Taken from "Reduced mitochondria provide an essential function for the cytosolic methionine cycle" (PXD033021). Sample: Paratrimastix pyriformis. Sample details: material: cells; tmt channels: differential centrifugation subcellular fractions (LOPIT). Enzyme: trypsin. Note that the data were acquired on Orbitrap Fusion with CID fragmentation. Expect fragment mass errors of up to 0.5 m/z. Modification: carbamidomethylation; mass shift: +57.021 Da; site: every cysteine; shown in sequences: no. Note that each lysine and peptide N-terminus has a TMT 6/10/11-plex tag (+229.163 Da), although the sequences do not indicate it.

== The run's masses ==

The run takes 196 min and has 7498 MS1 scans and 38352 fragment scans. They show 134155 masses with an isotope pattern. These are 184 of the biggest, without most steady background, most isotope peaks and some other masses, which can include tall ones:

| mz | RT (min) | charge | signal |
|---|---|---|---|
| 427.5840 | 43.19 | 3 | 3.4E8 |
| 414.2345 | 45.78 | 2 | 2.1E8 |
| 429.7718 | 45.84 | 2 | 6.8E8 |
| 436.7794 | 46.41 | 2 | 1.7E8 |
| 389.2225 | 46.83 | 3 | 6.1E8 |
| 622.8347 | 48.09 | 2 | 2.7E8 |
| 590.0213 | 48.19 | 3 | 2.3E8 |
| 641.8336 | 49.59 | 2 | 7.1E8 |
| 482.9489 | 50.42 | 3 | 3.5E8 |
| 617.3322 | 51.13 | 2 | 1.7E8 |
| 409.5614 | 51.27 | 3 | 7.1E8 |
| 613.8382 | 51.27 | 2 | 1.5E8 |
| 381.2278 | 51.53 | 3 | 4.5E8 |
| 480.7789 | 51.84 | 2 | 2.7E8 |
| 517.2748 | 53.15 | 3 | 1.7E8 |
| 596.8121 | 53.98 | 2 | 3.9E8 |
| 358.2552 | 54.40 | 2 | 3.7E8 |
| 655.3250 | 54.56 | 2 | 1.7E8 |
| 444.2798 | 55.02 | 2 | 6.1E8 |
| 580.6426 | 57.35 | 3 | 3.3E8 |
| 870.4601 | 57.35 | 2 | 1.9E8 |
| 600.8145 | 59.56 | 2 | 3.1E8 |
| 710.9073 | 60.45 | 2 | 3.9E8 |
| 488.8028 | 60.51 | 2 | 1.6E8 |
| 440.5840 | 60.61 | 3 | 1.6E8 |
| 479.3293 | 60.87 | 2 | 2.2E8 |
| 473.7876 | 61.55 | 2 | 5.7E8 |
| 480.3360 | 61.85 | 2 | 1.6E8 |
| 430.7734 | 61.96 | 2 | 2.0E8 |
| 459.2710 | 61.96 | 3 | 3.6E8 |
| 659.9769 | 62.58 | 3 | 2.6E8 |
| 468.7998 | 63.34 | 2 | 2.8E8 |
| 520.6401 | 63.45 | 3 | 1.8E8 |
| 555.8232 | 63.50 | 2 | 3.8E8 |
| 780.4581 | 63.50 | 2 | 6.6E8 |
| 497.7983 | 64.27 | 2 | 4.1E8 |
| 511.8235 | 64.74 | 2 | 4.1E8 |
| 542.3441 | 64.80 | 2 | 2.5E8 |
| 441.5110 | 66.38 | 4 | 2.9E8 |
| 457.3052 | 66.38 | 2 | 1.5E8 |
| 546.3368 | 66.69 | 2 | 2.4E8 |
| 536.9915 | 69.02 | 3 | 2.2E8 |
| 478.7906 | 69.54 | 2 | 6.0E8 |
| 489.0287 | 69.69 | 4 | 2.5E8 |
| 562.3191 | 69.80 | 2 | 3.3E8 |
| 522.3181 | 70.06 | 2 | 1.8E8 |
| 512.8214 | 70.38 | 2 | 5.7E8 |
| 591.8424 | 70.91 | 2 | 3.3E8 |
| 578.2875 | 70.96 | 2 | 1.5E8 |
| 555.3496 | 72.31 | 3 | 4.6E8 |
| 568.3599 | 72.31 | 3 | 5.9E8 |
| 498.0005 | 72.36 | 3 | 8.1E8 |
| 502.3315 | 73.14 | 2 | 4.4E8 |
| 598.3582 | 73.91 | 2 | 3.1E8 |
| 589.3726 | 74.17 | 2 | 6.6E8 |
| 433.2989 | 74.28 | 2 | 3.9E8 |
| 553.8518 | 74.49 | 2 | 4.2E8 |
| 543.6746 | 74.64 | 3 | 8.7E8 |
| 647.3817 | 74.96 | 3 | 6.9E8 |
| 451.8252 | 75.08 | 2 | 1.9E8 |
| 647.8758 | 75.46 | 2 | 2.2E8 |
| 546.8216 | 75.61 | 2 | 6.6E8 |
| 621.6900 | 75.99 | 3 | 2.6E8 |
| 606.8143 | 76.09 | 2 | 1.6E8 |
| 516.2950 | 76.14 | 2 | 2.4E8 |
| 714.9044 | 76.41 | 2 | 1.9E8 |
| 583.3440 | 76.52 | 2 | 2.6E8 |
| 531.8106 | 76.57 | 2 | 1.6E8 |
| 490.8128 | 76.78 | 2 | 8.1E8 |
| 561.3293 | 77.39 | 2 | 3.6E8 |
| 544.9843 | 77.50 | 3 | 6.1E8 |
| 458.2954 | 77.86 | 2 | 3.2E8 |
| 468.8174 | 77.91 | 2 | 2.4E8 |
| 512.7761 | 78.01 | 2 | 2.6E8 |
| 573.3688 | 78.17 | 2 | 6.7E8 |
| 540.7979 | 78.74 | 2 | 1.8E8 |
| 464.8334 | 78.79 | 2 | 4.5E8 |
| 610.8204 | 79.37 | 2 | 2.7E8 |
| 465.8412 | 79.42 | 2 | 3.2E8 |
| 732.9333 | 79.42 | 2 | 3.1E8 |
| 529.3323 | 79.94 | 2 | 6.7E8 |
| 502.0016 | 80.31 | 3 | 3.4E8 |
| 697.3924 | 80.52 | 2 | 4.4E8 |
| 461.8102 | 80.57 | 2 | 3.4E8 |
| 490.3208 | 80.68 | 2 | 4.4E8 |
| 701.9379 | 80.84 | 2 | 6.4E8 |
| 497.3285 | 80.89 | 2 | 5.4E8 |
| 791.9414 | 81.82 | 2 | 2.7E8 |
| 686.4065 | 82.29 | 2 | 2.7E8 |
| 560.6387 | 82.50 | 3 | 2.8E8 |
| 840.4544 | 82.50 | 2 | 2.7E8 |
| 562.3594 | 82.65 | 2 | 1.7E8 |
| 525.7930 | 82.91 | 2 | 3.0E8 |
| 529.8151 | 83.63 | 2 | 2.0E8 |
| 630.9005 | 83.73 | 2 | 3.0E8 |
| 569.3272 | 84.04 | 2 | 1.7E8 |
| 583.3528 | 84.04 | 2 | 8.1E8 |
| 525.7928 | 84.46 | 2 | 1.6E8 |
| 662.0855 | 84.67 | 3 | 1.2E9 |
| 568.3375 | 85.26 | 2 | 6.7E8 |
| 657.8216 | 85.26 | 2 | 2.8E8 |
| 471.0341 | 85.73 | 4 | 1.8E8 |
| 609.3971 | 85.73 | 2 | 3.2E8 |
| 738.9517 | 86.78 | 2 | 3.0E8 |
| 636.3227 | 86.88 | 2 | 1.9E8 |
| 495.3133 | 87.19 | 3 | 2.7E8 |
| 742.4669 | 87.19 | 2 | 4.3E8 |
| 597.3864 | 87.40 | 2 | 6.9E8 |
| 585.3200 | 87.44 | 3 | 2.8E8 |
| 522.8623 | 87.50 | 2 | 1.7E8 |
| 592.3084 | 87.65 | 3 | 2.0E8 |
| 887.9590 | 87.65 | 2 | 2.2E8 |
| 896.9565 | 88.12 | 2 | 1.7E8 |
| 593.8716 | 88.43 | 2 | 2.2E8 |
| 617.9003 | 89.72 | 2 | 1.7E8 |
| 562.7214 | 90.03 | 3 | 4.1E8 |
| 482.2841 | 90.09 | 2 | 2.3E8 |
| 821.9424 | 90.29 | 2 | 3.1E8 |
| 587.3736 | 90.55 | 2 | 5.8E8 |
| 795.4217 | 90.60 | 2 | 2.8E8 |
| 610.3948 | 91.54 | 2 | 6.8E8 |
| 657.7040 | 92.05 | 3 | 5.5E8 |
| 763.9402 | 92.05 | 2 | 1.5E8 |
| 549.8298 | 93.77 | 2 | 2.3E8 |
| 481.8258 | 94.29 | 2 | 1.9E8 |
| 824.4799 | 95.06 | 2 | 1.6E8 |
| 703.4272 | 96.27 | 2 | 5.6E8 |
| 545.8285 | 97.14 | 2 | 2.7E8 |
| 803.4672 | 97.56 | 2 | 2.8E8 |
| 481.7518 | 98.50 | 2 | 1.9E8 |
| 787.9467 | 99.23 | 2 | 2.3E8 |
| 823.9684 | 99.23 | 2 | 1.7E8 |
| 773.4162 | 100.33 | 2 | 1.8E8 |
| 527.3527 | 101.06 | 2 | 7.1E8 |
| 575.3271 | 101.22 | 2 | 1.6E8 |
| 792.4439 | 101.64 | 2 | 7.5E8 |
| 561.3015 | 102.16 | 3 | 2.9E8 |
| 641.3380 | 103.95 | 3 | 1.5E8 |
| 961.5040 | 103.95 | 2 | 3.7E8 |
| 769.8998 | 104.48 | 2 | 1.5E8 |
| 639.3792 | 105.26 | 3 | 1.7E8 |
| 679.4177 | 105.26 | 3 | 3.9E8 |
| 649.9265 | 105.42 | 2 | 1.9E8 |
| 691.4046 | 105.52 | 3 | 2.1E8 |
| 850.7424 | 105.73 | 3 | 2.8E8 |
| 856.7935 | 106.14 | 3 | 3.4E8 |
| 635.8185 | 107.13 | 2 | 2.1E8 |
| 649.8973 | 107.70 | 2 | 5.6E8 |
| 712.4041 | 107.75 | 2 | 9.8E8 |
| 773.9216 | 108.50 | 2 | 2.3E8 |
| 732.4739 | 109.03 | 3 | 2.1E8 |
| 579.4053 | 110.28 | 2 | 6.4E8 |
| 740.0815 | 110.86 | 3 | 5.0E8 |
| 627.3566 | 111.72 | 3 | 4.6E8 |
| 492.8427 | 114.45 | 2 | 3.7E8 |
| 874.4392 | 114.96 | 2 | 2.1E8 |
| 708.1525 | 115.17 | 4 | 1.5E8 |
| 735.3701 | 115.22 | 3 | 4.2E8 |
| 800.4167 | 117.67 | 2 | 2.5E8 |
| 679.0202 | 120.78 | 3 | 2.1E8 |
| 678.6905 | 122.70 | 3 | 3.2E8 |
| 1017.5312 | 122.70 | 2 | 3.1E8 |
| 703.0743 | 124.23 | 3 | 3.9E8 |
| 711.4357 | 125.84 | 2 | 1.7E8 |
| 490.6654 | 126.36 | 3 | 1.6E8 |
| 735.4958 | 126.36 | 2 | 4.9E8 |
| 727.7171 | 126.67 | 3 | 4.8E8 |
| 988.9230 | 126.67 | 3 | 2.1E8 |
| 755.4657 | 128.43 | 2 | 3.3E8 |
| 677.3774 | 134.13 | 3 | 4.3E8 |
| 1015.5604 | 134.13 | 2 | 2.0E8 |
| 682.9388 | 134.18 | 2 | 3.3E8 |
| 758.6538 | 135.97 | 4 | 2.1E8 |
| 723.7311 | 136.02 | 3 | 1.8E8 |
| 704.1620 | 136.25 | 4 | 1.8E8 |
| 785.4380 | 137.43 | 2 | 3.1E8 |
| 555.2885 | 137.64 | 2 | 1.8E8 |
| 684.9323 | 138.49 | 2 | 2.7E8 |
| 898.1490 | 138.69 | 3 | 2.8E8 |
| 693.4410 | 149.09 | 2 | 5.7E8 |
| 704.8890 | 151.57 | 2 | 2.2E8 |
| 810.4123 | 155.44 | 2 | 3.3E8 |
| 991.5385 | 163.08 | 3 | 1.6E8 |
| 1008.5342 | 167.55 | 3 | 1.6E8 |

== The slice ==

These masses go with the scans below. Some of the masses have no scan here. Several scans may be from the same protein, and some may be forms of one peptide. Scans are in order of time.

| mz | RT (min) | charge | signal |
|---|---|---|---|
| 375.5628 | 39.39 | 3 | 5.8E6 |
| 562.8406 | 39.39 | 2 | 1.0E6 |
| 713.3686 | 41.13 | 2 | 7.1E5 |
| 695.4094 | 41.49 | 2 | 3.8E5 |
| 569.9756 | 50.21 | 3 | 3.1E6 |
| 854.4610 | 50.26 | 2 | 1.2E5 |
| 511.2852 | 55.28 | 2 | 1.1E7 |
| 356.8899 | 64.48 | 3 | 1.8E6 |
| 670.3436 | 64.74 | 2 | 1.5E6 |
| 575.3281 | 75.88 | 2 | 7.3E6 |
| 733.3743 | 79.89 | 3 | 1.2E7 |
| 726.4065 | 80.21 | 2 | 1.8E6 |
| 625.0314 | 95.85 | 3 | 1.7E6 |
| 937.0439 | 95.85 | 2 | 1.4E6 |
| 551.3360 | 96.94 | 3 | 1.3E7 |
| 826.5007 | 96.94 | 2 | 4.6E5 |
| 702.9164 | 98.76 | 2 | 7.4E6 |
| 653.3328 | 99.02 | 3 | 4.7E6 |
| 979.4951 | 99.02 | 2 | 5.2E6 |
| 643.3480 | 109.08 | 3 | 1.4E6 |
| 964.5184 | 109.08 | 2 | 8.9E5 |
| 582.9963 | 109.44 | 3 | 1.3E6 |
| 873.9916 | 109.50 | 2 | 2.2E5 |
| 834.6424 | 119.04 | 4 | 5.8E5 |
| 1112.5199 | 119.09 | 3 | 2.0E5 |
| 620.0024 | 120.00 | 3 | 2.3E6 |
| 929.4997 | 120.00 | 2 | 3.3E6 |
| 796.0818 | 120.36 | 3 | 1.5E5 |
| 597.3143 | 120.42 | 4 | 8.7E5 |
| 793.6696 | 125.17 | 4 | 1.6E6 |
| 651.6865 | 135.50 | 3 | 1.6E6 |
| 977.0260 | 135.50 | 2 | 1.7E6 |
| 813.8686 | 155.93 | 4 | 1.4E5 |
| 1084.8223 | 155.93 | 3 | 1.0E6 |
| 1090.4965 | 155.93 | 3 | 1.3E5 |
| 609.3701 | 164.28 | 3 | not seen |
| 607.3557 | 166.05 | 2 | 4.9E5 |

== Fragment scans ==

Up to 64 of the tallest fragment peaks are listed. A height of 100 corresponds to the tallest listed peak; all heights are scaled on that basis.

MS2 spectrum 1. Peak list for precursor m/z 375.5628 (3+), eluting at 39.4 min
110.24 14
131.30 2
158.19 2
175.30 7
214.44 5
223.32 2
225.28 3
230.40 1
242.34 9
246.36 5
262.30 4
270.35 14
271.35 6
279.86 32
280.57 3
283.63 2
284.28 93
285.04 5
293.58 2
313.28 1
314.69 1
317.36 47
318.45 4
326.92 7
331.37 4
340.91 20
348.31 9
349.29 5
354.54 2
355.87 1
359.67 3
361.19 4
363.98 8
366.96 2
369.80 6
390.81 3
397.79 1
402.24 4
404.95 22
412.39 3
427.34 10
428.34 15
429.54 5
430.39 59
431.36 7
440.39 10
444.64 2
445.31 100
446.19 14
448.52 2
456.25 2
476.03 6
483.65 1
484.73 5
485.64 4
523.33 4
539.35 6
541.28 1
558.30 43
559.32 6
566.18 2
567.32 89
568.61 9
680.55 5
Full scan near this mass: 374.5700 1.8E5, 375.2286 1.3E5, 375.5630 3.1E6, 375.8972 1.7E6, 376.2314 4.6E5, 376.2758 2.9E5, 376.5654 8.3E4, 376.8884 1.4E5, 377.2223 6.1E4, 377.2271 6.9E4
Leading candidate: TVHIQAAR
Est. probability: 99%
From: DNA-directed RNA polymerase subunit (PAPYR_4329, A0ABQ8UK52)
Fragment assignments: 175.30 y1+ | 246.36 y2+ | 317.36 y3+ | 445.31 y4+ | 223.32 y4++ | 558.30 y5+ | 279.86 y5++ | 348.31 y6++ | 331.37 b1+ | 430.39 b2+ | 567.32 b3+ | 284.28 b3++ | 680.55 b4+ | 340.91 b4++ | 404.95 b5++ | 440.39 b6++ | 476.03 b7++ | 428.34 y4-NH3+ | 412.39 b2-H2O+ | 539.35 a3+ | 110.24 imm(H) | 431.36 b2+ isotope | 446.19 y4+ isotope | 559.32 y5+ isotope

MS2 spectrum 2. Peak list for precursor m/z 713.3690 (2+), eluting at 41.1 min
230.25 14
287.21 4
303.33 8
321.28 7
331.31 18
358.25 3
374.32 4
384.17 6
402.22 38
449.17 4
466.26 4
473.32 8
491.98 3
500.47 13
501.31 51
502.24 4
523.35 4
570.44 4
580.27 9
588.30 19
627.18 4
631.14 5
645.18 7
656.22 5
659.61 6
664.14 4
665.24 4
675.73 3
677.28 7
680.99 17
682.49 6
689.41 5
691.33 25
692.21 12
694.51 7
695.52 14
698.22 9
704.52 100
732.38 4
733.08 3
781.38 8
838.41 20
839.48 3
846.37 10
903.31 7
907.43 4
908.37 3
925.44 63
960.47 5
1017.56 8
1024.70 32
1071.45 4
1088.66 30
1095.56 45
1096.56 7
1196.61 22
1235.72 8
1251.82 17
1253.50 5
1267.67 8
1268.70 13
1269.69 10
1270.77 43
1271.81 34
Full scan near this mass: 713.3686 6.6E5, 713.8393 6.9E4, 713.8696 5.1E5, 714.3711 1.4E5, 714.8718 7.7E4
Leading candidate: TAVSGSNGGGAYR
Est. probability: 99%
From: DNA-directed RNA polymerase subunit (PAPYR_4329, A0ABQ8UK52)
Fragment assignments: 466.26 y4+ | 523.35 y5+ | 580.27 y6+ | 694.51 y7+ | 781.38 y8+ | 838.41 y9+ | 925.44 y10+ | 1024.70 y11+ | 1095.56 y12+ | 331.31 b1+ | 402.22 b2+ | 501.31 b3+ | 588.30 b4+ | 732.38 b6+ | 846.37 b7+ | 903.31 b8+ | 960.47 b9+ | 1017.56 b10+ | 1088.66 b11+ | 1251.82 b12+ | 321.28 y2-NH3+ | 449.17 y4-NH3+ | 677.28 y7-NH3+ | 907.43 y10-H2O+ | 384.17 b2-H2O+ | 570.44 b4-H2O+ | 1071.45 b11-NH3+ | 303.33 a1+ | 374.32 a2+ | 473.32 a3+ | 704.52 precursor-H2O++ | 502.24 b3+ isotope | 839.48 y9+ isotope | 1096.56 y12+ isotope

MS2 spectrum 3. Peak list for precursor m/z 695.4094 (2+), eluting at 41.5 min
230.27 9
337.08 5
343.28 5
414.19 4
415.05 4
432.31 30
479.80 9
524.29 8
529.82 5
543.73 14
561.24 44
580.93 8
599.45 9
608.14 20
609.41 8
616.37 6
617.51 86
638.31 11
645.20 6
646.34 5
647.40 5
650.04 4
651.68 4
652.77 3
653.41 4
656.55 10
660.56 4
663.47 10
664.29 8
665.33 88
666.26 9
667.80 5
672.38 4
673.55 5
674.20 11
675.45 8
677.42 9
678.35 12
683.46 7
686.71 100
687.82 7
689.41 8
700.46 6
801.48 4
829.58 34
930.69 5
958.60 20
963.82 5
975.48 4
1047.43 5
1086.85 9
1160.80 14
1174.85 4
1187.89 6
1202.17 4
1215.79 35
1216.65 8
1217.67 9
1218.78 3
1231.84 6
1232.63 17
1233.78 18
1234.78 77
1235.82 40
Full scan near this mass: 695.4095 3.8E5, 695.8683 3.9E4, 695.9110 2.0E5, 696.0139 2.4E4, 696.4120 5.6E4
Leading candidate: LKEEQER
Est. probability: 75%
Not ruled out: another sequence or form - 25%
From: 26S proteasome non-ATPase regulatory subunit 3 (PAPYR_5327, A0ABQ8UKQ9), if the peptide is right
Fragment assignments: 432.31 y3+ | 561.24 y4+ | 524.29 y6++ | 343.28 b1+ | 700.46 b2+ | 829.58 b3+ | 958.60 b4+ | 479.80 b4++ | 1215.79 b6+ | 414.19 y3-H2O+ | 672.38 y5-H2O+ | 683.46 b2-NH3+ | 930.69 a4+ | 686.71 precursor-H2O++ | 1216.65 b6+ isotope

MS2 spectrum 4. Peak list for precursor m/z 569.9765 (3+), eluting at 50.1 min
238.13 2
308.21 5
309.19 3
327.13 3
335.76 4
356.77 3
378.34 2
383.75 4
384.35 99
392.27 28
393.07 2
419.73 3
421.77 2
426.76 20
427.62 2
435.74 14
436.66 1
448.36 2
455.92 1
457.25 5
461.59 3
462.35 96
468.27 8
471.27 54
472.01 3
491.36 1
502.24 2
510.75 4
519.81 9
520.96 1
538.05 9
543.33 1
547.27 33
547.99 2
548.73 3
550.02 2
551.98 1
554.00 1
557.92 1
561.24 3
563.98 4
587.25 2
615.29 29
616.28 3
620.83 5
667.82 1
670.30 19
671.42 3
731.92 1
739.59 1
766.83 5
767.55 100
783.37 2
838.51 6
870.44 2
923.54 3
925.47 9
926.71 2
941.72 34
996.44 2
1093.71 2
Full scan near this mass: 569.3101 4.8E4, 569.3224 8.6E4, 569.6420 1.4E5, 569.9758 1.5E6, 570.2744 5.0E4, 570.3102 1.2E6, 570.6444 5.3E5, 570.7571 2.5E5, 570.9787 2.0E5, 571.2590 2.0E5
Leading candidate: THFPASAPPAQQAR
Est. probability: 99%
From: 26S proteasome non-ATPase regulatory subunit 3 (PAPYR_5327, A0ABQ8UKQ9)
Fragment assignments: 670.30 y6+ | 335.76 y6++ | 384.35 y7++ | 838.51 y8+ | 419.73 y8++ | 925.47 y9+ | 547.27 y11++ | 620.83 y12++ | 468.27 b2+ | 615.29 b3+ | 308.21 b3++ | 356.77 b4++ | 783.37 b5+ | 392.27 b5++ | 870.44 b6+ | 435.74 b6++ | 941.72 b7+ | 471.27 b7++ | 519.81 b8++ | 426.76 b6-H2O++ | 923.54 b7-H2O+ | 462.35 b7-H2O++ | 767.55 b13++ or y7+ | 616.28 b3+ isotope | 671.42 y6+ isotope

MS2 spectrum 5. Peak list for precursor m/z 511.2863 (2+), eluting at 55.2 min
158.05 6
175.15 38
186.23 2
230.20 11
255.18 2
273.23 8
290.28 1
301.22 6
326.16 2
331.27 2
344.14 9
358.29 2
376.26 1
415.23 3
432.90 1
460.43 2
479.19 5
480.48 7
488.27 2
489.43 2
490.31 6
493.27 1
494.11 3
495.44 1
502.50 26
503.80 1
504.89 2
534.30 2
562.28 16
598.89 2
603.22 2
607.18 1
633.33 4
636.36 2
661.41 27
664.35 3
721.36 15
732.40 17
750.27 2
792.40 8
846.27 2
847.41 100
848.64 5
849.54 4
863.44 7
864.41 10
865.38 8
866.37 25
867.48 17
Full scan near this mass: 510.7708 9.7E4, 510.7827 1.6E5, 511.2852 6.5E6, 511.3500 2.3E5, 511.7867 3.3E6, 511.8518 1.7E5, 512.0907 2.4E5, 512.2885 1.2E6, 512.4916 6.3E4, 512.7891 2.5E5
Leading candidate: AGGFVADR
Est. probability: 99%
From: DNA-directed RNA polymerase subunit (PAPYR_4329, A0ABQ8UK52)
Fragment assignments: 175.15 y1+ | 664.35 y6+ | 721.36 y7+ | 301.22 b1+ | 358.29 b2+ | 415.23 b3+ | 562.28 b4+ | 661.41 b5+ | 732.40 b6+ | 847.41 b7+ | 158.05 y1-NH3+ | 344.14 y3-NH3+ | 273.23 a1+ | 633.33 a5+ | 502.50 precursor-H2O++

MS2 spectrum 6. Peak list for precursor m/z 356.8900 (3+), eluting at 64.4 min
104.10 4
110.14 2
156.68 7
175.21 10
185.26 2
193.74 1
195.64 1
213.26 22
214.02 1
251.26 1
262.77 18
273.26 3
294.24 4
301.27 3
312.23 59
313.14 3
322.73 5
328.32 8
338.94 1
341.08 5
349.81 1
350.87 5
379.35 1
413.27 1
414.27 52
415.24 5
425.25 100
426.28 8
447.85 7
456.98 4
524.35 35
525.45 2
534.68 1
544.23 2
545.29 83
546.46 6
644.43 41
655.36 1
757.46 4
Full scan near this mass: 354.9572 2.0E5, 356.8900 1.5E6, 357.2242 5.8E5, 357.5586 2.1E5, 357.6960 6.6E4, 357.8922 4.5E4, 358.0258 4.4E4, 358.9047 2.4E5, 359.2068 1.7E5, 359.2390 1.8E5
Leading candidate: AIMVLHR
Est. probability: 99%
From: AP-4 complex subunit epsilon (PAPYR_6593, A0ABQ8ULY5)
Fragment assignments: 175.21 y1+ | 312.23 y2+ | 156.68 y2++ | 425.25 y3+ | 213.26 y3++ | 524.35 y4+ | 262.77 y4++ | 655.36 y5+ | 328.32 y5++ | 301.27 b1+ | 414.27 b2+ | 545.29 b3+ | 644.43 b4+ | 322.73 b4++ | 757.46 b5+ | 447.85 b6++ | 294.24 y2-H2O+ | 273.26 a1+ | 350.87 precursor-H2O+++ | 104.10 imm(M) | 110.14 imm(H) | 415.24 b2+ isotope | 426.28 y3+ isotope | 525.45 y4+ isotope | 546.46 b3+ isotope

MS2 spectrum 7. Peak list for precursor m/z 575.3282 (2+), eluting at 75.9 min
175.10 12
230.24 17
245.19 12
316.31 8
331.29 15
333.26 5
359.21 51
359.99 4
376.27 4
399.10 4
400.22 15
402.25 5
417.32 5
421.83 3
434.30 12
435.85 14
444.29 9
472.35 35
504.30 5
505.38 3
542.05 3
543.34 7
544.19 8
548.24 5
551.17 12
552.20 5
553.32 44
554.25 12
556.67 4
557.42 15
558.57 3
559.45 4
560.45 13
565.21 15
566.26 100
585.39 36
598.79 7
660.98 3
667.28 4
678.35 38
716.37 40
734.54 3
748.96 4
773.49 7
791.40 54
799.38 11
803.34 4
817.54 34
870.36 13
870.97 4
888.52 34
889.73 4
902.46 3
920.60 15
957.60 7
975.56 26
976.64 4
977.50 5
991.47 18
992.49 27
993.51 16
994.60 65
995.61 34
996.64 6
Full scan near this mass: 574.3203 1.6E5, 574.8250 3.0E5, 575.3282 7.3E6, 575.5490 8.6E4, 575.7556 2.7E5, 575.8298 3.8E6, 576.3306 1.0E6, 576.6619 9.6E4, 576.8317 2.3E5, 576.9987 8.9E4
Leading candidate: EILMTASR
Est. probability: 99%
From: DNA-directed RNA polymerase subunit (PAPYR_4329, A0ABQ8UK52)
Fragment assignments: 175.10 y1+ | 333.26 y3+ | 434.30 y4+ | 565.21 y5+ | 678.35 y6+ | 791.40 y7+ | 359.21 b1+ | 472.35 b2+ | 585.39 b3+ | 716.37 b4+ | 817.54 b5+ | 888.52 b6+ | 975.56 b7+ | 245.19 y2-NH3+ | 548.24 y5-NH3+ | 773.49 y7-H2O+ | 799.38 b5-H2O+ | 957.60 b7-H2O+ | 331.29 a1+ | 444.29 a2+ | 557.42 a3+ | 566.26 precursor-H2O++ | 976.64 b7+ isotope

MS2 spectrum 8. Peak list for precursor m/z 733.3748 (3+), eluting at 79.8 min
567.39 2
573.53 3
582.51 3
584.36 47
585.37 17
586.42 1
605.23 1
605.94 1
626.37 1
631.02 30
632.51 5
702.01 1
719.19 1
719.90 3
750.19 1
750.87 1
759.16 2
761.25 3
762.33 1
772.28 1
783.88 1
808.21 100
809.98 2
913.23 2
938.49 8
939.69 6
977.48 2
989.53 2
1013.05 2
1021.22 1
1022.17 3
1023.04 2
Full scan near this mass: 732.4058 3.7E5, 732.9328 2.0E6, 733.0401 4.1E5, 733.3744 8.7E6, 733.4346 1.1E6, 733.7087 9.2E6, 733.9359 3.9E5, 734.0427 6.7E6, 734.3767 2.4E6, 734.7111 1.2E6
Leading candidate: AAMEEVERDPAADPIQAR
Est. probability: 99%
From: DNA-directed RNA polymerase subunit (PAPYR_4329, A0ABQ8UK52)
Fragment assignments: 584.36 y5+ | 938.49 y9+ | 632.51 b4+ | 761.25 b5+ | 573.53 b8++ | 631.02 b9++ | 808.21 b13++ | 585.37 y5+ isotope | 762.33 b5+ isotope

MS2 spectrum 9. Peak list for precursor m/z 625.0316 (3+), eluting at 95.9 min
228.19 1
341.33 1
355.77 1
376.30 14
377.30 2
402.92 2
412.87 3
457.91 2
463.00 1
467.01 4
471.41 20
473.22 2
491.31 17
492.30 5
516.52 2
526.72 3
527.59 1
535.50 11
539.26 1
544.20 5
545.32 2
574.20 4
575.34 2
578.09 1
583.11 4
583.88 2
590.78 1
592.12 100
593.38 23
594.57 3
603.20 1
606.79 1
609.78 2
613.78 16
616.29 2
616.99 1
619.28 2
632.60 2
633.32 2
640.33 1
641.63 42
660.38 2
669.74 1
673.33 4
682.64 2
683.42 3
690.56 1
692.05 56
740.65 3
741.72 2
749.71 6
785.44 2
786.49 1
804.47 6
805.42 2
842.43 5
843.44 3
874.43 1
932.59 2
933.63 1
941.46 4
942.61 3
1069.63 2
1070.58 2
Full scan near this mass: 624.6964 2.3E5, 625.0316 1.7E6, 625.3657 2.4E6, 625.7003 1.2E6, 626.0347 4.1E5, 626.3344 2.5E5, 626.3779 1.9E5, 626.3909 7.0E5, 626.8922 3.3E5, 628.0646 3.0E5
Leading candidate: ISNPSNVQLVTDK
Est. probability: 99%
From: AP-4 complex subunit epsilon (PAPYR_6593, A0ABQ8ULY5)
Fragment assignments: 376.30 y1+ | 491.31 y2+ | 804.47 y5+ | 402.92 y5++ | 932.59 y6+ | 467.01 y6++ | 544.20 b3+ | 842.43 b6+ | 941.46 b7+ | 471.41 b7++ | 1069.63 b8+ | 535.50 b8++ | 641.63 b10++ | 692.05 b11++ | 673.33 y4-H2O+ | 457.91 y6-H2O++ | 412.87 b6-H2O++ | 592.12 b9++ or y3+ | 377.30 y1+ isotope | 492.30 y2+ isotope | 545.32 b3+ isotope | 805.42 y5+ isotope | 843.44 b6+ isotope | 933.63 y6+ isotope | 942.61 b7+ isotope

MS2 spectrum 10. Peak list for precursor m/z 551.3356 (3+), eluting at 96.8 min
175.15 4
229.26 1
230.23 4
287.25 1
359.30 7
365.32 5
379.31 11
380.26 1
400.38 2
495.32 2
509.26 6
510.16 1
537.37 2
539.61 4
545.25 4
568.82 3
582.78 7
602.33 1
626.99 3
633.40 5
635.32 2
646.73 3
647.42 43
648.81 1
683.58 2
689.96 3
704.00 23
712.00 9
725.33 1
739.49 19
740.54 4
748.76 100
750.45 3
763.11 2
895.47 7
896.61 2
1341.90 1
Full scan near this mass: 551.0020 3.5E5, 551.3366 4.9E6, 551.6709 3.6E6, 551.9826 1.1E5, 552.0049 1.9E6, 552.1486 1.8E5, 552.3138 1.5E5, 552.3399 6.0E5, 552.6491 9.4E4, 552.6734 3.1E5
Leading candidate: GLKPYFELAR
Est. probability: 99%
From: 26S proteasome non-ATPase regulatory subunit 3 (PAPYR_5327, A0ABQ8UKQ9)
Fragment assignments: 175.15 y1+ | 359.30 y3+ | 635.32 y5+ | 895.47 y7+ | 626.99 y8++ | 683.58 y9++ | 287.25 b1+ | 400.38 b2+ | 379.31 b3++ | 509.26 b5++ | 582.78 b6++ | 647.42 b7++ | 704.00 b8++ | 739.49 b9++ or b3-H2O+ | 896.61 y7+ isotope

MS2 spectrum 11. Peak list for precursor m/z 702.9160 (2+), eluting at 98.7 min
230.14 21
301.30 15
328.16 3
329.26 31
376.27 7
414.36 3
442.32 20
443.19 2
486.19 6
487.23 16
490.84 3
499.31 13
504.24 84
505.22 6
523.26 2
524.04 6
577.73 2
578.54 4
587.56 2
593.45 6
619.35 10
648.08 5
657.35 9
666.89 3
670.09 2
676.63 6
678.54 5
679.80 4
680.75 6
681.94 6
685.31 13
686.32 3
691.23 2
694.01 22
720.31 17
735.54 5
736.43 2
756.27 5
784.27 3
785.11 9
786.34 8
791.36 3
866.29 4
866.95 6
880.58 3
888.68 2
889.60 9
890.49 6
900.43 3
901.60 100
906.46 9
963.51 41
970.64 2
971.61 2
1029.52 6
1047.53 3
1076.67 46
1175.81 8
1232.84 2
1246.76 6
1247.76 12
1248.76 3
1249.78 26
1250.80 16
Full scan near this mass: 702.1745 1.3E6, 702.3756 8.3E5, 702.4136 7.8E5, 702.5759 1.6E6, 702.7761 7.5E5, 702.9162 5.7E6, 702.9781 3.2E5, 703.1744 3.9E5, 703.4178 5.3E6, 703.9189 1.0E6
Leading candidate: VLGWTDQK
Est. probability: 99%
From: DNA-directed RNA polymerase subunit (PAPYR_4329, A0ABQ8UK52)
Fragment assignments: 376.27 y1+ | 504.24 y2+ | 619.35 y3+ | 720.31 y4+ | 906.46 y5+ | 963.51 y6+ | 1076.67 y7+ | 329.26 b1+ | 442.32 b2+ | 499.31 b3+ | 685.31 b4+ | 901.60 b6+ | 1029.52 b7+ | 487.23 y2-NH3+ | 301.30 a1+ | 414.36 a2+ | 657.35 a4+ | 694.01 precursor-H2O++ | 443.19 b2+ isotope | 505.22 y2+ isotope | 686.32 b4+ isotope

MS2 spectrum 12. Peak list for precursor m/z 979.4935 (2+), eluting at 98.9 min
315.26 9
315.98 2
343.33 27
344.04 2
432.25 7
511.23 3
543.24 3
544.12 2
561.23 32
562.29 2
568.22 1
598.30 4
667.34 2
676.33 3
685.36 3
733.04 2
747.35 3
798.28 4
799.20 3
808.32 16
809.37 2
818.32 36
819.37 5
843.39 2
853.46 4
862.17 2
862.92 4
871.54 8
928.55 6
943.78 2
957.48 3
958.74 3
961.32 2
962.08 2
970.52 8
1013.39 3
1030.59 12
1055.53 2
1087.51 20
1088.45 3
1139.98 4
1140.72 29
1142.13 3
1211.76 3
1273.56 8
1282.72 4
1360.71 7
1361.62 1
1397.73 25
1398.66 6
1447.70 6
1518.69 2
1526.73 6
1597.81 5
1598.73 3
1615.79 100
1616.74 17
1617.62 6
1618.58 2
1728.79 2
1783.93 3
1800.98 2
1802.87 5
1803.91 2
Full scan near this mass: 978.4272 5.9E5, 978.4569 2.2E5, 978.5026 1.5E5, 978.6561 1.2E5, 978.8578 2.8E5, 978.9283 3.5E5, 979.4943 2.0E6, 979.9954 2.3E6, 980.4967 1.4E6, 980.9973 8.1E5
Leading candidate: IPASSWGPDAADEGTVR
Est. probability: 99%
From: DNA-directed RNA polymerase subunit (PAPYR_4329, A0ABQ8UK52)
Fragment assignments: 432.25 y4+ | 561.23 y5+ | 676.33 y6+ | 747.35 y7+ | 818.32 y8+ | 1030.59 y10+ | 1087.51 y11+ | 1273.56 y12+ | 1360.71 y13+ | 1447.70 y14+ | 1518.69 y15+ | 1615.79 y16+ | 808.32 y16++ | 343.33 b1+ | 598.30 b4+ | 685.36 b5+ | 871.54 b6+ | 928.55 b7+ | 1140.72 b9+ | 1211.76 b10+ | 1282.72 b11+ | 1397.73 b12+ | 1526.73 b13+ | 1783.93 b16+ | 543.24 y5-H2O+ | 1597.81 y16-H2O+ | 667.34 b5-H2O+ | 853.46 b6-H2O+ | 315.26 a1+ | 970.52 precursor-H2O++ | 562.29 y5+ isotope | 819.37 y8+ isotope | 1088.45 y11+ isotope | 1361.62 y13+ isotope | 1398.66 b12+ isotope | 1616.74 y16+ isotope

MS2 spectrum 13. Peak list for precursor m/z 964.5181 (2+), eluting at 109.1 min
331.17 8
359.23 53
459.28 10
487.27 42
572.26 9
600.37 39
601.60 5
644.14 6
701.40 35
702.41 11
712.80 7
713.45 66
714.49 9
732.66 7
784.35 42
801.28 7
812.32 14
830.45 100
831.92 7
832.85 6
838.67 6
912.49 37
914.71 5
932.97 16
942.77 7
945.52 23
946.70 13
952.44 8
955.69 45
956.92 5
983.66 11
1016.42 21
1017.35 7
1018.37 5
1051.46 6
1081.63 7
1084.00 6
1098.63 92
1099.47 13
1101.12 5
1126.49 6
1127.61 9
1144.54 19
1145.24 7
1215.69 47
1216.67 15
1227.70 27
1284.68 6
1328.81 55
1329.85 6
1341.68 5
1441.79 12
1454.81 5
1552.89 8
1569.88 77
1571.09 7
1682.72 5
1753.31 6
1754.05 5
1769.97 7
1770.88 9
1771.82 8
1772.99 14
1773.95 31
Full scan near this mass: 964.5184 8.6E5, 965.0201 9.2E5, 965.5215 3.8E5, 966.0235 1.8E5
Leading candidate: EQILAQADEGGLDIAR
Est. probability: 99%
From: DNA-directed RNA polymerase subunit (PAPYR_4329, A0ABQ8UK52)
Fragment assignments: 701.40 y7+ | 830.45 y8+ | 945.52 y9+ | 1016.42 y10+ | 1144.54 y11+ | 1215.69 y12+ | 1328.81 y13+ | 1441.79 y14+ | 1569.88 y15+ | 487.27 b2+ | 600.37 b3+ | 713.45 b4+ | 784.35 b5+ | 912.49 b6+ | 983.66 b7+ | 1098.63 b8+ | 1227.70 b9+ | 1284.68 b10+ | 1341.68 b11+ | 1454.81 b12+ | 1754.05 b15+ | 1126.49 y11-H2O+ | 1127.61 y11-NH3+ | 1081.63 b8-NH3+ | 331.17 a1+ | 459.28 a2+ | 572.26 a3+ | 359.23 y3+ or b1+ | 1552.89 y15-NH3+ or b13-NH3+ | 955.69 precursor-H2O++ | 702.41 y7+ isotope | 714.49 b4+ isotope | 946.70 y9+ isotope | 1017.35 y10+ isotope | 1099.47 b8+ isotope | 1216.67 y12+ isotope | 1329.85 y13+ isotope

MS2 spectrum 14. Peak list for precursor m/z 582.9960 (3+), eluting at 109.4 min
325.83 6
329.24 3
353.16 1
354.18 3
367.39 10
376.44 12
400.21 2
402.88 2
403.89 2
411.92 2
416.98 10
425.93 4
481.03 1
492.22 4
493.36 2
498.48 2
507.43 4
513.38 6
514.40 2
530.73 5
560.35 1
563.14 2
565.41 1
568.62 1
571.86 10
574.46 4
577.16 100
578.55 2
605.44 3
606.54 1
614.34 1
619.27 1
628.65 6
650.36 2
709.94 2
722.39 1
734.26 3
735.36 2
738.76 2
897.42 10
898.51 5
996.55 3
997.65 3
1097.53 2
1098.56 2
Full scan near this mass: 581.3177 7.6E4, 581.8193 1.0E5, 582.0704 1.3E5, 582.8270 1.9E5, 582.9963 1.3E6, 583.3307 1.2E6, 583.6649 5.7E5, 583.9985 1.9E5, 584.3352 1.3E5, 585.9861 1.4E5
Leading candidate: GLIHTVYELYGPR
Est. probability: 99%
From: DNA-directed RNA polymerase subunit (PAPYR_4329, A0ABQ8UK52)
Fragment assignments: 329.24 y3+ | 492.22 y4+ | 605.44 y5+ | 734.26 y6+ | 897.42 y7+ | 996.55 y8+ | 1097.53 y9+ | 513.38 b3+ | 325.83 b4++ | 376.44 b5++ | 425.93 b6++ | 507.43 b7++ | 571.86 b8++ | 628.65 b9++ | 416.98 b6-H2O++ | 367.39 b5-H2O++ or y6++ | 577.16 precursor-H2O+++ | 514.40 b3+ isotope | 606.54 y5+ isotope | 735.36 y6+ isotope | 898.51 y7+ isotope

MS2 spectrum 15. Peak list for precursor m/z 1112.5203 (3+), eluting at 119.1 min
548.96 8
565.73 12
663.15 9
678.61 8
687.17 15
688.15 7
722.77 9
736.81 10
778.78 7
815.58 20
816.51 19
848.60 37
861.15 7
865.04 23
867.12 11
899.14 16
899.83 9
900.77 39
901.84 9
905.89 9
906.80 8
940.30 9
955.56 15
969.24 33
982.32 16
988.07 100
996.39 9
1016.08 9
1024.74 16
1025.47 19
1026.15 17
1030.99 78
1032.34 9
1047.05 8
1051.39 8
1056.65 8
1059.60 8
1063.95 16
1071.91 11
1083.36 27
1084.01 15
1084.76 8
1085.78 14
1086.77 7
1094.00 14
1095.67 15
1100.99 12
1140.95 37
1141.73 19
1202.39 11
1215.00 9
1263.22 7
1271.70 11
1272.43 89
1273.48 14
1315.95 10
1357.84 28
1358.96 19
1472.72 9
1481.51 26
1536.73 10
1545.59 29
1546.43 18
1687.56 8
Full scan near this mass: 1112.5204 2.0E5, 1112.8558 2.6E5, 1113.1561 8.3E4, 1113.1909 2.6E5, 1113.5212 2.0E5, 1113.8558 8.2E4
Leading candidate: KEREELEQEVAHLDDFDGDMDEPM
Est. probability: 99%
From: 26S proteasome non-ATPase regulatory subunit 3 (PAPYR_5327, A0ABQ8UKQ9)
Fragment assignments: 982.32 y17++ | 1047.05 y18++ | 687.17 b7++ | 815.58 b9++ | 865.04 b10++ | 900.77 b11++ | 969.24 b12++ | 1025.47 b13++ | 1083.36 b14++ | 1140.95 b15++ | 1271.70 b17++ | 1357.84 b19++ | 1545.59 b22++

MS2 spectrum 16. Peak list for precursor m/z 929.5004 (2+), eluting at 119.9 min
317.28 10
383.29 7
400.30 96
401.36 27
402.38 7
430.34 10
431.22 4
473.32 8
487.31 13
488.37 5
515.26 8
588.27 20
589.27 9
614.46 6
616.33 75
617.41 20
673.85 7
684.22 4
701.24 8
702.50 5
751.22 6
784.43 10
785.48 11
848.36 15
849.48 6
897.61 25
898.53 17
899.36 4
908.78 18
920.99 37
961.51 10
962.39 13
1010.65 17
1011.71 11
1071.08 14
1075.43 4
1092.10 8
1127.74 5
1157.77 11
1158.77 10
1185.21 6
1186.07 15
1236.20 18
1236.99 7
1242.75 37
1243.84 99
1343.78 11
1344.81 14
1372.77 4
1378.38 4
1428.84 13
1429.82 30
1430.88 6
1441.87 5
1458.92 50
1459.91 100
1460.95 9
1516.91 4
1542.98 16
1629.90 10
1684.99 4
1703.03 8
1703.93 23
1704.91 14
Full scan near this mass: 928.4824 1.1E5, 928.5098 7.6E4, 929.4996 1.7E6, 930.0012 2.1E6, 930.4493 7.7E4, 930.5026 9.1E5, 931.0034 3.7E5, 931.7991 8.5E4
Leading candidate: SIGEPAILFGEDGPAR
Est. probability: 99%
From: Pre-mRNA processing factor 4 (PRP4)-like domain-containing protein (PAPYR_10437, A0ABQ8UBS9)
Fragment assignments: 400.30 y4+ | 515.26 y5+ | 701.24 y7+ | 848.36 y8+ | 961.51 y9+ | 1242.75 y12+ | 1428.84 y14+ | 317.28 b1+ | 430.34 b2+ | 487.31 b3+ | 616.33 b4+ | 784.43 b6+ | 897.61 b7+ | 1010.65 b8+ | 1157.77 b9+ | 1343.78 b11+ | 1458.92 b12+ | 383.29 y4-NH3+ | 684.22 y7-NH3+ | 1127.74 y11-H2O+ | 1441.87 b12-NH3+ | 588.27 a4+ | 920.99 precursor-H2O++ | 401.36 y4+ isotope | 431.22 b2+ isotope | 488.37 b3+ isotope | 617.41 b4+ isotope | 849.48 y8+ isotope | 898.53 b7+ isotope | 1011.71 b8+ isotope

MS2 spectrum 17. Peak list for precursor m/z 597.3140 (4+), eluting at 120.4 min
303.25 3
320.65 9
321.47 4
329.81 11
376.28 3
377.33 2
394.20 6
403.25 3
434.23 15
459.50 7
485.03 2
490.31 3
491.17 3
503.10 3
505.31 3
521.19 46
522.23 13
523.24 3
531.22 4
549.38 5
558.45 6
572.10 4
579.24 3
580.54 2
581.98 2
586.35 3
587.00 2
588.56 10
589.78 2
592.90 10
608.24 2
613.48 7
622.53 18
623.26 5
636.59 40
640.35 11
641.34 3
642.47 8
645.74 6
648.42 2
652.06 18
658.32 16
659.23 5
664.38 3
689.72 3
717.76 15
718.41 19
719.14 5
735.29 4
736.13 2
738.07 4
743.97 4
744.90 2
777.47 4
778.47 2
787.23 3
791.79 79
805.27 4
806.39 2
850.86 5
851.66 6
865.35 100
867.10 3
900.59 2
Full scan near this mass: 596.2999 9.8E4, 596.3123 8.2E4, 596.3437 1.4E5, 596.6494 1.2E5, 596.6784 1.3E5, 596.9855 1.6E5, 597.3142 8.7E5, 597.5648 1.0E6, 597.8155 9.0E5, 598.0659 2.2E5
Leading candidate: FLTGLRPQEYFFHSMAGR
Est. probability: 99%
From: DNA-directed RNA polymerase subunit (PAPYR_4329, A0ABQ8UK52)
Fragment assignments: 303.25 y3+ | 434.23 y4+ | 521.19 y5+ | 658.32 y6+ | 329.81 y6++ | 490.31 b2+ | 648.42 b4+ | 636.59 b9++ | 717.76 b10++ | 791.79 b11++ | 865.35 b12++ | 652.06 b14+++ | 640.35 y6-H2O+ | 592.90 precursor-H2O++++ | 522.23 y5+ isotope | 659.23 y6+ isotope

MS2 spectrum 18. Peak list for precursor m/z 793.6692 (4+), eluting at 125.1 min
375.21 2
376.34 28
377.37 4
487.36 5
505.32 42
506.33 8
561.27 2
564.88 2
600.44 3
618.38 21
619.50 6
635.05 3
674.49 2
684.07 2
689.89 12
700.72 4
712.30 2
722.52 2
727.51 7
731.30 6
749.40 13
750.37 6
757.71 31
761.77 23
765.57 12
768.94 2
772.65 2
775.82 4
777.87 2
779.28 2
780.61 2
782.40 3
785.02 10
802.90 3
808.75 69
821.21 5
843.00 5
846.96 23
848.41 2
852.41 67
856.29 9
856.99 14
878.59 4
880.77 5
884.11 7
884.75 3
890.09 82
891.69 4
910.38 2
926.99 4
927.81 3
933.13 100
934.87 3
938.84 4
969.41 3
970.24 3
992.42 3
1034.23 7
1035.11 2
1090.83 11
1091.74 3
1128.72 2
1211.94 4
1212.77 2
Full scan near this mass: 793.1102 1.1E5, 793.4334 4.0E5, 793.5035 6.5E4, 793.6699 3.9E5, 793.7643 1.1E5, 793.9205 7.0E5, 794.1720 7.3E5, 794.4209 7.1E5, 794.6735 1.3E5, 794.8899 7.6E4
Leading candidate: HKDETAEMLPTPEELNEMLEK
Est. probability: 98%
From: DNA-directed RNA polymerase subunit (PAPYR_4329, A0ABQ8UK52)
Fragment assignments: 376.34 y1+ | 505.32 y2+ | 618.38 y3+ | 749.40 y4+ | 878.59 y5+ | 992.42 y6+ | 757.71 b9++ | 856.29 b11++ | 1034.23 b14++ | 689.89 b14+++ | 1090.83 b15++ | 765.57 b16+++ | 808.75 b17+++ | 852.41 b18+++ | 890.09 b19+++ | 933.13 b20+++ | 487.36 y2-H2O+ | 600.44 y3-H2O+ | 377.37 y1+ isotope | 506.33 y2+ isotope | 619.50 y3+ isotope | 750.37 y4+ isotope

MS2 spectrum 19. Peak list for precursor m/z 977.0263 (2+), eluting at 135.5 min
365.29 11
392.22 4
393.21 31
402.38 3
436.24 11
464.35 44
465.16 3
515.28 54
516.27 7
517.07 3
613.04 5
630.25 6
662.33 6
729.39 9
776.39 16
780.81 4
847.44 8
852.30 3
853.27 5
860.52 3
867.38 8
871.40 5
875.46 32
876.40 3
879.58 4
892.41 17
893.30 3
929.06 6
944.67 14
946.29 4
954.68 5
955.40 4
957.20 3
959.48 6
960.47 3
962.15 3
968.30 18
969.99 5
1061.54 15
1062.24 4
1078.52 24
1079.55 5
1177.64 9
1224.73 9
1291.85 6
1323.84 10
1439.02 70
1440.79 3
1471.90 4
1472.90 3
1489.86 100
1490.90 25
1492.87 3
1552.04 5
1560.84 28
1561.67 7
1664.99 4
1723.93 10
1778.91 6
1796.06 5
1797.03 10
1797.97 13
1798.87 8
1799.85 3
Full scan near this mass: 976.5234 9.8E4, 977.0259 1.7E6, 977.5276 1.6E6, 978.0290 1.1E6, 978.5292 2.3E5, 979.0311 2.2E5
Leading candidate: YAPTNVWYVDIINR
Est. probability: 99%
From: AP-4 complex subunit epsilon (PAPYR_6593, A0ABQ8ULY5)
Fragment assignments: 402.38 y3+ | 515.28 y4+ | 630.25 y5+ | 729.39 y6+ | 892.41 y7+ | 1078.52 y8+ | 1177.64 y9+ | 1489.86 y12+ | 1560.84 y13+ | 780.81 y13++ | 393.21 b1+ | 464.35 b2+ | 662.33 b4+ | 776.39 b5+ | 875.46 b6+ | 1061.54 b7+ | 1224.73 b8+ | 1323.84 b9+ | 1664.99 b12+ | 1778.91 b13+ | 1471.90 y12-H2O+ | 365.29 a1+ | 436.24 a2+ | 847.44 a6+ | 968.30 precursor-H2O++ | 465.16 b2+ isotope | 516.27 y4+ isotope | 876.40 b6+ isotope | 893.30 y7+ isotope | 1079.55 y8+ isotope | 1472.90 y12-H2O+ isotope | 1490.90 y12+ isotope | 1561.67 y13+ isotope

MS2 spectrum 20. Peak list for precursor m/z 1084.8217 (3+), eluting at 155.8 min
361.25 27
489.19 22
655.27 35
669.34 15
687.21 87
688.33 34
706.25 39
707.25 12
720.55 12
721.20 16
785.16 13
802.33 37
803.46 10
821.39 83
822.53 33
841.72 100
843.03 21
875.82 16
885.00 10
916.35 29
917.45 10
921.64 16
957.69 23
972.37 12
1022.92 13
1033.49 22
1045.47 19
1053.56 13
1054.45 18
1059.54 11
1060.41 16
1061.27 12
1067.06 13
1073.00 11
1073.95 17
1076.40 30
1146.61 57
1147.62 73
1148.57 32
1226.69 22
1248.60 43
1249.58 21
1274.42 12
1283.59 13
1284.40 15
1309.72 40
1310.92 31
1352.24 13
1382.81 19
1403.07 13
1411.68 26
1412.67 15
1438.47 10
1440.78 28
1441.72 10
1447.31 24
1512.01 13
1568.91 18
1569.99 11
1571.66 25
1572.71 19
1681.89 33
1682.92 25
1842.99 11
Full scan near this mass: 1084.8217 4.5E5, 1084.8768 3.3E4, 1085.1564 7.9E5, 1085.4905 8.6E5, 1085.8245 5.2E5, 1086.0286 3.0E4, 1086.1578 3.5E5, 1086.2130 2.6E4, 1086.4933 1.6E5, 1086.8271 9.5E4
Leading candidate: DTFLDPDLYMQLCYTACNDPTGAEGR
Est. probability: 99%
From: DNA-directed RNA polymerase subunit (PAPYR_4329, A0ABQ8UK52)
Fragment assignments: 361.25 y3+ | 489.19 y5+ | 687.21 y7+ | 802.33 y8+ | 916.35 y9+ | 1076.40 y10+ | 1147.62 y11+ | 1248.60 y12+ | 1411.68 y13+ | 1571.66 y14+ | 843.03 y15++ | 972.37 y17++ | 821.39 b5+ | 1033.49 b7+ | 1146.61 b8+ | 1309.72 b9+ | 1440.78 b10+ | 1568.91 b11+ | 1681.89 b12+ | 841.72 b12++ | 921.64 b13++ | 1053.56 b15++ | 1283.59 b19++ | 1382.81 b21++ | 669.34 y7-H2O+ | 1059.54 y10-NH3+ | 706.25 y13++ or b4+ | 688.33 y7+ isotope | 822.53 b5+ isotope | 917.45 y9+ isotope | 1148.57 y11+ isotope | 1249.58 y12+ isotope | 1412.67 y13+ isotope | 1441.72 b10+ isotope | 1569.99 b11+ isotope | 1572.71 y14+ isotope | 1682.92 b12+ isotope

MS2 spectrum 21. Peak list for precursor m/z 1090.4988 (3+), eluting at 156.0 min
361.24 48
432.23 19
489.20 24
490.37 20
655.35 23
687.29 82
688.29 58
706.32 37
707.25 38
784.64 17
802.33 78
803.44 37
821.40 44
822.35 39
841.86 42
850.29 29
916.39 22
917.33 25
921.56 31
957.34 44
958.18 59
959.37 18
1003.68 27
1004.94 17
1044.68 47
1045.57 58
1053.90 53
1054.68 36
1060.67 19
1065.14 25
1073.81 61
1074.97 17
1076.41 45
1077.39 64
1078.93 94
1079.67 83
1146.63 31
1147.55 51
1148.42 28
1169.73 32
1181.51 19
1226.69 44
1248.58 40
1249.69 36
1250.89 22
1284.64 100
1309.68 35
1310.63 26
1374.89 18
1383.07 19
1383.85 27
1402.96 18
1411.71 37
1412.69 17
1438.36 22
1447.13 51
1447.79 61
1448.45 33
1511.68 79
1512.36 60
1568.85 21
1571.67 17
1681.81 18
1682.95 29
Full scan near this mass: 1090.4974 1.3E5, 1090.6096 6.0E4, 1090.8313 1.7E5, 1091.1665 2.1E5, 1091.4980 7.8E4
Leading candidate: DTFLDPDLYM(+15.99)QLCYTACNDPTGAEGR selected as M+1
Est. probability: 85%
Not ruled out: another sequence or form - 15%
From: DNA-directed RNA polymerase subunit (PAPYR_4329, A0ABQ8UK52)
Fragment assignments: 361.24 y3+ | 432.23 y4+ | 489.20 y5+ | 687.29 y7+ | 802.33 y8+ | 916.39 y9+ | 1076.41 y10+ | 1147.55 y11+ | 1248.58 y12+ | 1411.71 y13+ | 1571.67 y14+ | 821.40 b5+ | 1146.63 b8+ | 1309.68 b9+ | 655.35 b9++ | 706.32 y13++ or b4+ | 803.44 y8+ isotope | 1148.42 y11+ isotope | 1249.69 y12+ isotope | 1310.63 b9+ isotope | 1412.69 y13+ isotope

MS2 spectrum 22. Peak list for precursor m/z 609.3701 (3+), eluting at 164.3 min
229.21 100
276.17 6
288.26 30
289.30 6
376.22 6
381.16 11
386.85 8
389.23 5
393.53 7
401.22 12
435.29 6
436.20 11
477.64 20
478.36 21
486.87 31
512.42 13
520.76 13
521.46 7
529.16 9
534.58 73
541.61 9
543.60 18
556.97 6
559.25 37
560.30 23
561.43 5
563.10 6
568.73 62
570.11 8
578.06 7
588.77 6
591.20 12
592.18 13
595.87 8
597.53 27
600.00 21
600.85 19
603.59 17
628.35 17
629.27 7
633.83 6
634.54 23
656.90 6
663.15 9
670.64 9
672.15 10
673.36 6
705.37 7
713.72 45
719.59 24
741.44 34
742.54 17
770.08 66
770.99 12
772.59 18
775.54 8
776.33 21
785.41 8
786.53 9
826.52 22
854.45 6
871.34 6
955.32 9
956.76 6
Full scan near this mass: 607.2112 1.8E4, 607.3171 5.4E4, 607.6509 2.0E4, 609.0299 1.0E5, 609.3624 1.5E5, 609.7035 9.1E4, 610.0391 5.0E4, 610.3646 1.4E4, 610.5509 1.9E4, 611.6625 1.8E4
Leading candidate: DELGQVTLINILLR
Est. probability: 90%
From: 26S proteasome non-ATPase regulatory subunit 3 (PAPYR_5327, A0ABQ8UKQ9)
Fragment assignments: 288.26 y2+ | 401.22 y3+ | 628.35 y5+ | 478.36 y8++ | 592.18 y10++ | 772.59 b5+ | 871.34 b6+ | 486.87 b7++ | 543.60 b8++ | 600.00 b9++ | 656.90 b10++ | 713.72 b11++ | 770.08 b12++ | 826.52 b13++ | 534.58 b8-H2O++ | 559.25 a3+ | 741.44 y6+ or y13++ | 603.59 precursor-H2O+++ | 629.27 y5+ isotope

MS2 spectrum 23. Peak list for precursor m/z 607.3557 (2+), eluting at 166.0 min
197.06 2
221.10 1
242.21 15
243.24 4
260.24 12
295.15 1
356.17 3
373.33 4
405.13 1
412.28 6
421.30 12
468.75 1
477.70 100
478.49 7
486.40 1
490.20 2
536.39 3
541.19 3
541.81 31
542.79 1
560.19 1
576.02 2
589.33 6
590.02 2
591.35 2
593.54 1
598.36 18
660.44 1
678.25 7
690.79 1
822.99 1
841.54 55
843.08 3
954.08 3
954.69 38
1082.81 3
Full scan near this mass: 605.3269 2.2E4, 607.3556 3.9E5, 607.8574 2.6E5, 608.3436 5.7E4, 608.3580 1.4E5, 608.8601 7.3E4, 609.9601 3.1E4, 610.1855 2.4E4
Leading candidate: LFTSYLQL
Est. probability: 99%
From: DNA-directed RNA polymerase subunit (PAPYR_4329, A0ABQ8UK52)
Fragment assignments: 260.24 y2+ | 373.33 y3+ | 536.39 y4+ | 490.20 b2+ | 591.35 b3+ | 678.25 b4+ | 841.54 b5+ | 954.69 b6+ | 1082.81 b7+ | 242.21 y2-H2O+ | 356.17 y3-NH3+ | 598.36 precursor-H2O++

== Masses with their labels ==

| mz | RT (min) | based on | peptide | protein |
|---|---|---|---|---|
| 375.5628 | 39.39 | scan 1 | TVHIQAAR | DNA-directed RNA polymerase subunit (A0ABQ8UK52) |
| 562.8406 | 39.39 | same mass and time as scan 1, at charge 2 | TVHIQAAR | DNA-directed RNA polymerase subunit (A0ABQ8UK52) |
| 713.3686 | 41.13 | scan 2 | TAVSGSNGGGAYR | DNA-directed RNA polymerase subunit (A0ABQ8UK52) |
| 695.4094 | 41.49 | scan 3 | LKEEQER (uncertain) | 26S proteasome non-ATPase regulatory subunit 3 (A0ABQ8UKQ9), if the peptide is right |
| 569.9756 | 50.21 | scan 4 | THFPASAPPAQQAR | 26S proteasome non-ATPase regulatory subunit 3 (A0ABQ8UKQ9) |
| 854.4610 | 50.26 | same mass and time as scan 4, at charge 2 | THFPASAPPAQQAR | 26S proteasome non-ATPase regulatory subunit 3 (A0ABQ8UKQ9) |
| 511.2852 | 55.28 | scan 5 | AGGFVADR | DNA-directed RNA polymerase subunit (A0ABQ8UK52) |
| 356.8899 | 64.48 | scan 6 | AIMVLHR | AP-4 complex subunit epsilon (A0ABQ8ULY5) |
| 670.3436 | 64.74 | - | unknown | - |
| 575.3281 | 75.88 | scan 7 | EILMTASR | DNA-directed RNA polymerase subunit (A0ABQ8UK52) |
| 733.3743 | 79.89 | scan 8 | AAMEEVERDPAADPIQAR | DNA-directed RNA polymerase subunit (A0ABQ8UK52) |
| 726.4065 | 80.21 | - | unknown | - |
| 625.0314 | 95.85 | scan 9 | ISNPSNVQLVTDK | AP-4 complex subunit epsilon (A0ABQ8ULY5) |
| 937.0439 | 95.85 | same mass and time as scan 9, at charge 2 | ISNPSNVQLVTDK | AP-4 complex subunit epsilon (A0ABQ8ULY5) |
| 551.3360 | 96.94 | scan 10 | GLKPYFELAR | 26S proteasome non-ATPase regulatory subunit 3 (A0ABQ8UKQ9) |
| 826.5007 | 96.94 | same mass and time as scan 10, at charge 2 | GLKPYFELAR | 26S proteasome non-ATPase regulatory subunit 3 (A0ABQ8UKQ9) |
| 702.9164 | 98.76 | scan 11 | VLGWTDQK | DNA-directed RNA polymerase subunit (A0ABQ8UK52) |
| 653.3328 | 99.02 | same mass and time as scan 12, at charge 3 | IPASSWGPDAADEGTVR | DNA-directed RNA polymerase subunit (A0ABQ8UK52) |
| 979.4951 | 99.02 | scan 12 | IPASSWGPDAADEGTVR | DNA-directed RNA polymerase subunit (A0ABQ8UK52) |
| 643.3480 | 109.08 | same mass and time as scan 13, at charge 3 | EQILAQADEGGLDIAR | DNA-directed RNA polymerase subunit (A0ABQ8UK52) |
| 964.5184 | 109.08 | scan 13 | EQILAQADEGGLDIAR | DNA-directed RNA polymerase subunit (A0ABQ8UK52) |
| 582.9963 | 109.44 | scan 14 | GLIHTVYELYGPR | DNA-directed RNA polymerase subunit (A0ABQ8UK52) |
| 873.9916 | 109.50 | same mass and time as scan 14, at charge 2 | GLIHTVYELYGPR | DNA-directed RNA polymerase subunit (A0ABQ8UK52) |
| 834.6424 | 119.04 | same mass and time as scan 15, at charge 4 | KEREELEQEVAHLDDFDGDMDEPM | 26S proteasome non-ATPase regulatory subunit 3 (A0ABQ8UKQ9) |
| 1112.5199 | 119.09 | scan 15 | KEREELEQEVAHLDDFDGDMDEPM | 26S proteasome non-ATPase regulatory subunit 3 (A0ABQ8UKQ9) |
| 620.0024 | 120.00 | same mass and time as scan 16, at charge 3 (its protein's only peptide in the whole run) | SIGEPAILFGEDGPAR | Pre-mRNA processing factor 4 (PRP4)-like domain-containing protein (A0ABQ8UBS9) (rests on one peptide) |
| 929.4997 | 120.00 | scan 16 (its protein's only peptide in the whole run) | SIGEPAILFGEDGPAR | Pre-mRNA processing factor 4 (PRP4)-like domain-containing protein (A0ABQ8UBS9) (rests on one peptide) |
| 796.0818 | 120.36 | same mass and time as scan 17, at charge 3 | FLTGLRPQEYFFHSMAGR | DNA-directed RNA polymerase subunit (A0ABQ8UK52) |
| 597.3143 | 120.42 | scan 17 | FLTGLRPQEYFFHSMAGR | DNA-directed RNA polymerase subunit (A0ABQ8UK52) |
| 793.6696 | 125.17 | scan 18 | HKDETAEMLPTPEELNEMLEK | DNA-directed RNA polymerase subunit (A0ABQ8UK52) |
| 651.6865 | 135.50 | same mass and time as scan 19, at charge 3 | YAPTNVWYVDIINR | AP-4 complex subunit epsilon (A0ABQ8ULY5) |
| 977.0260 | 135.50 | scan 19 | YAPTNVWYVDIINR | AP-4 complex subunit epsilon (A0ABQ8ULY5) |
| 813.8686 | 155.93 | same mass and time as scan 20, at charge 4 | DTFLDPDLYMQLCYTACNDPTGAEGR | DNA-directed RNA polymerase subunit (A0ABQ8UK52) |
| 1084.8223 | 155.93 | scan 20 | DTFLDPDLYMQLCYTACNDPTGAEGR | DNA-directed RNA polymerase subunit (A0ABQ8UK52) |
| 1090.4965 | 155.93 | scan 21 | DTFLDPDLYM(+15.99)QLCYTACNDPTGAEGR selected as M+1 | DNA-directed RNA polymerase subunit (A0ABQ8UK52) |
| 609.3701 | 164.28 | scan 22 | DELGQVTLINILLR | 26S proteasome non-ATPase regulatory subunit 3 (A0ABQ8UKQ9) |
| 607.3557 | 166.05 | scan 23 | LFTSYLQL | DNA-directed RNA polymerase subunit (A0ABQ8UK52) |

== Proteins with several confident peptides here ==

- Scans 1, 2, 5, 7, 8, 11, 12, 13, 14, 17, 18, 20, 21 and 23: 13 peptides of DNA-directed RNA polymerase subunit (PAPYR_4329, A0ABQ8UK52). These scans cover residues 140-160, 193-200, 702-709, 781-806, 849-865, 887-899, 911-918, 940-955, 1071-1096, 1200-1217, 1315-1322 and 1386-1398 of its 1959 residues.
- Scans 4, 10, 15 and 22: 4 peptides of 26S proteasome non-ATPase regulatory subunit 3 (PAPYR_5327, A0ABQ8UKQ9). These scans cover residues 250-263, 281-294, 358-367 and 474-497 of its 497 residues. Scan 3 may belong here too.
- Scans 6, 9 and 19: 3 peptides of AP-4 complex subunit epsilon (PAPYR_6593, A0ABQ8ULY5). These scans cover residues 279-285, 491-503 and 544-557 of its 733 residues.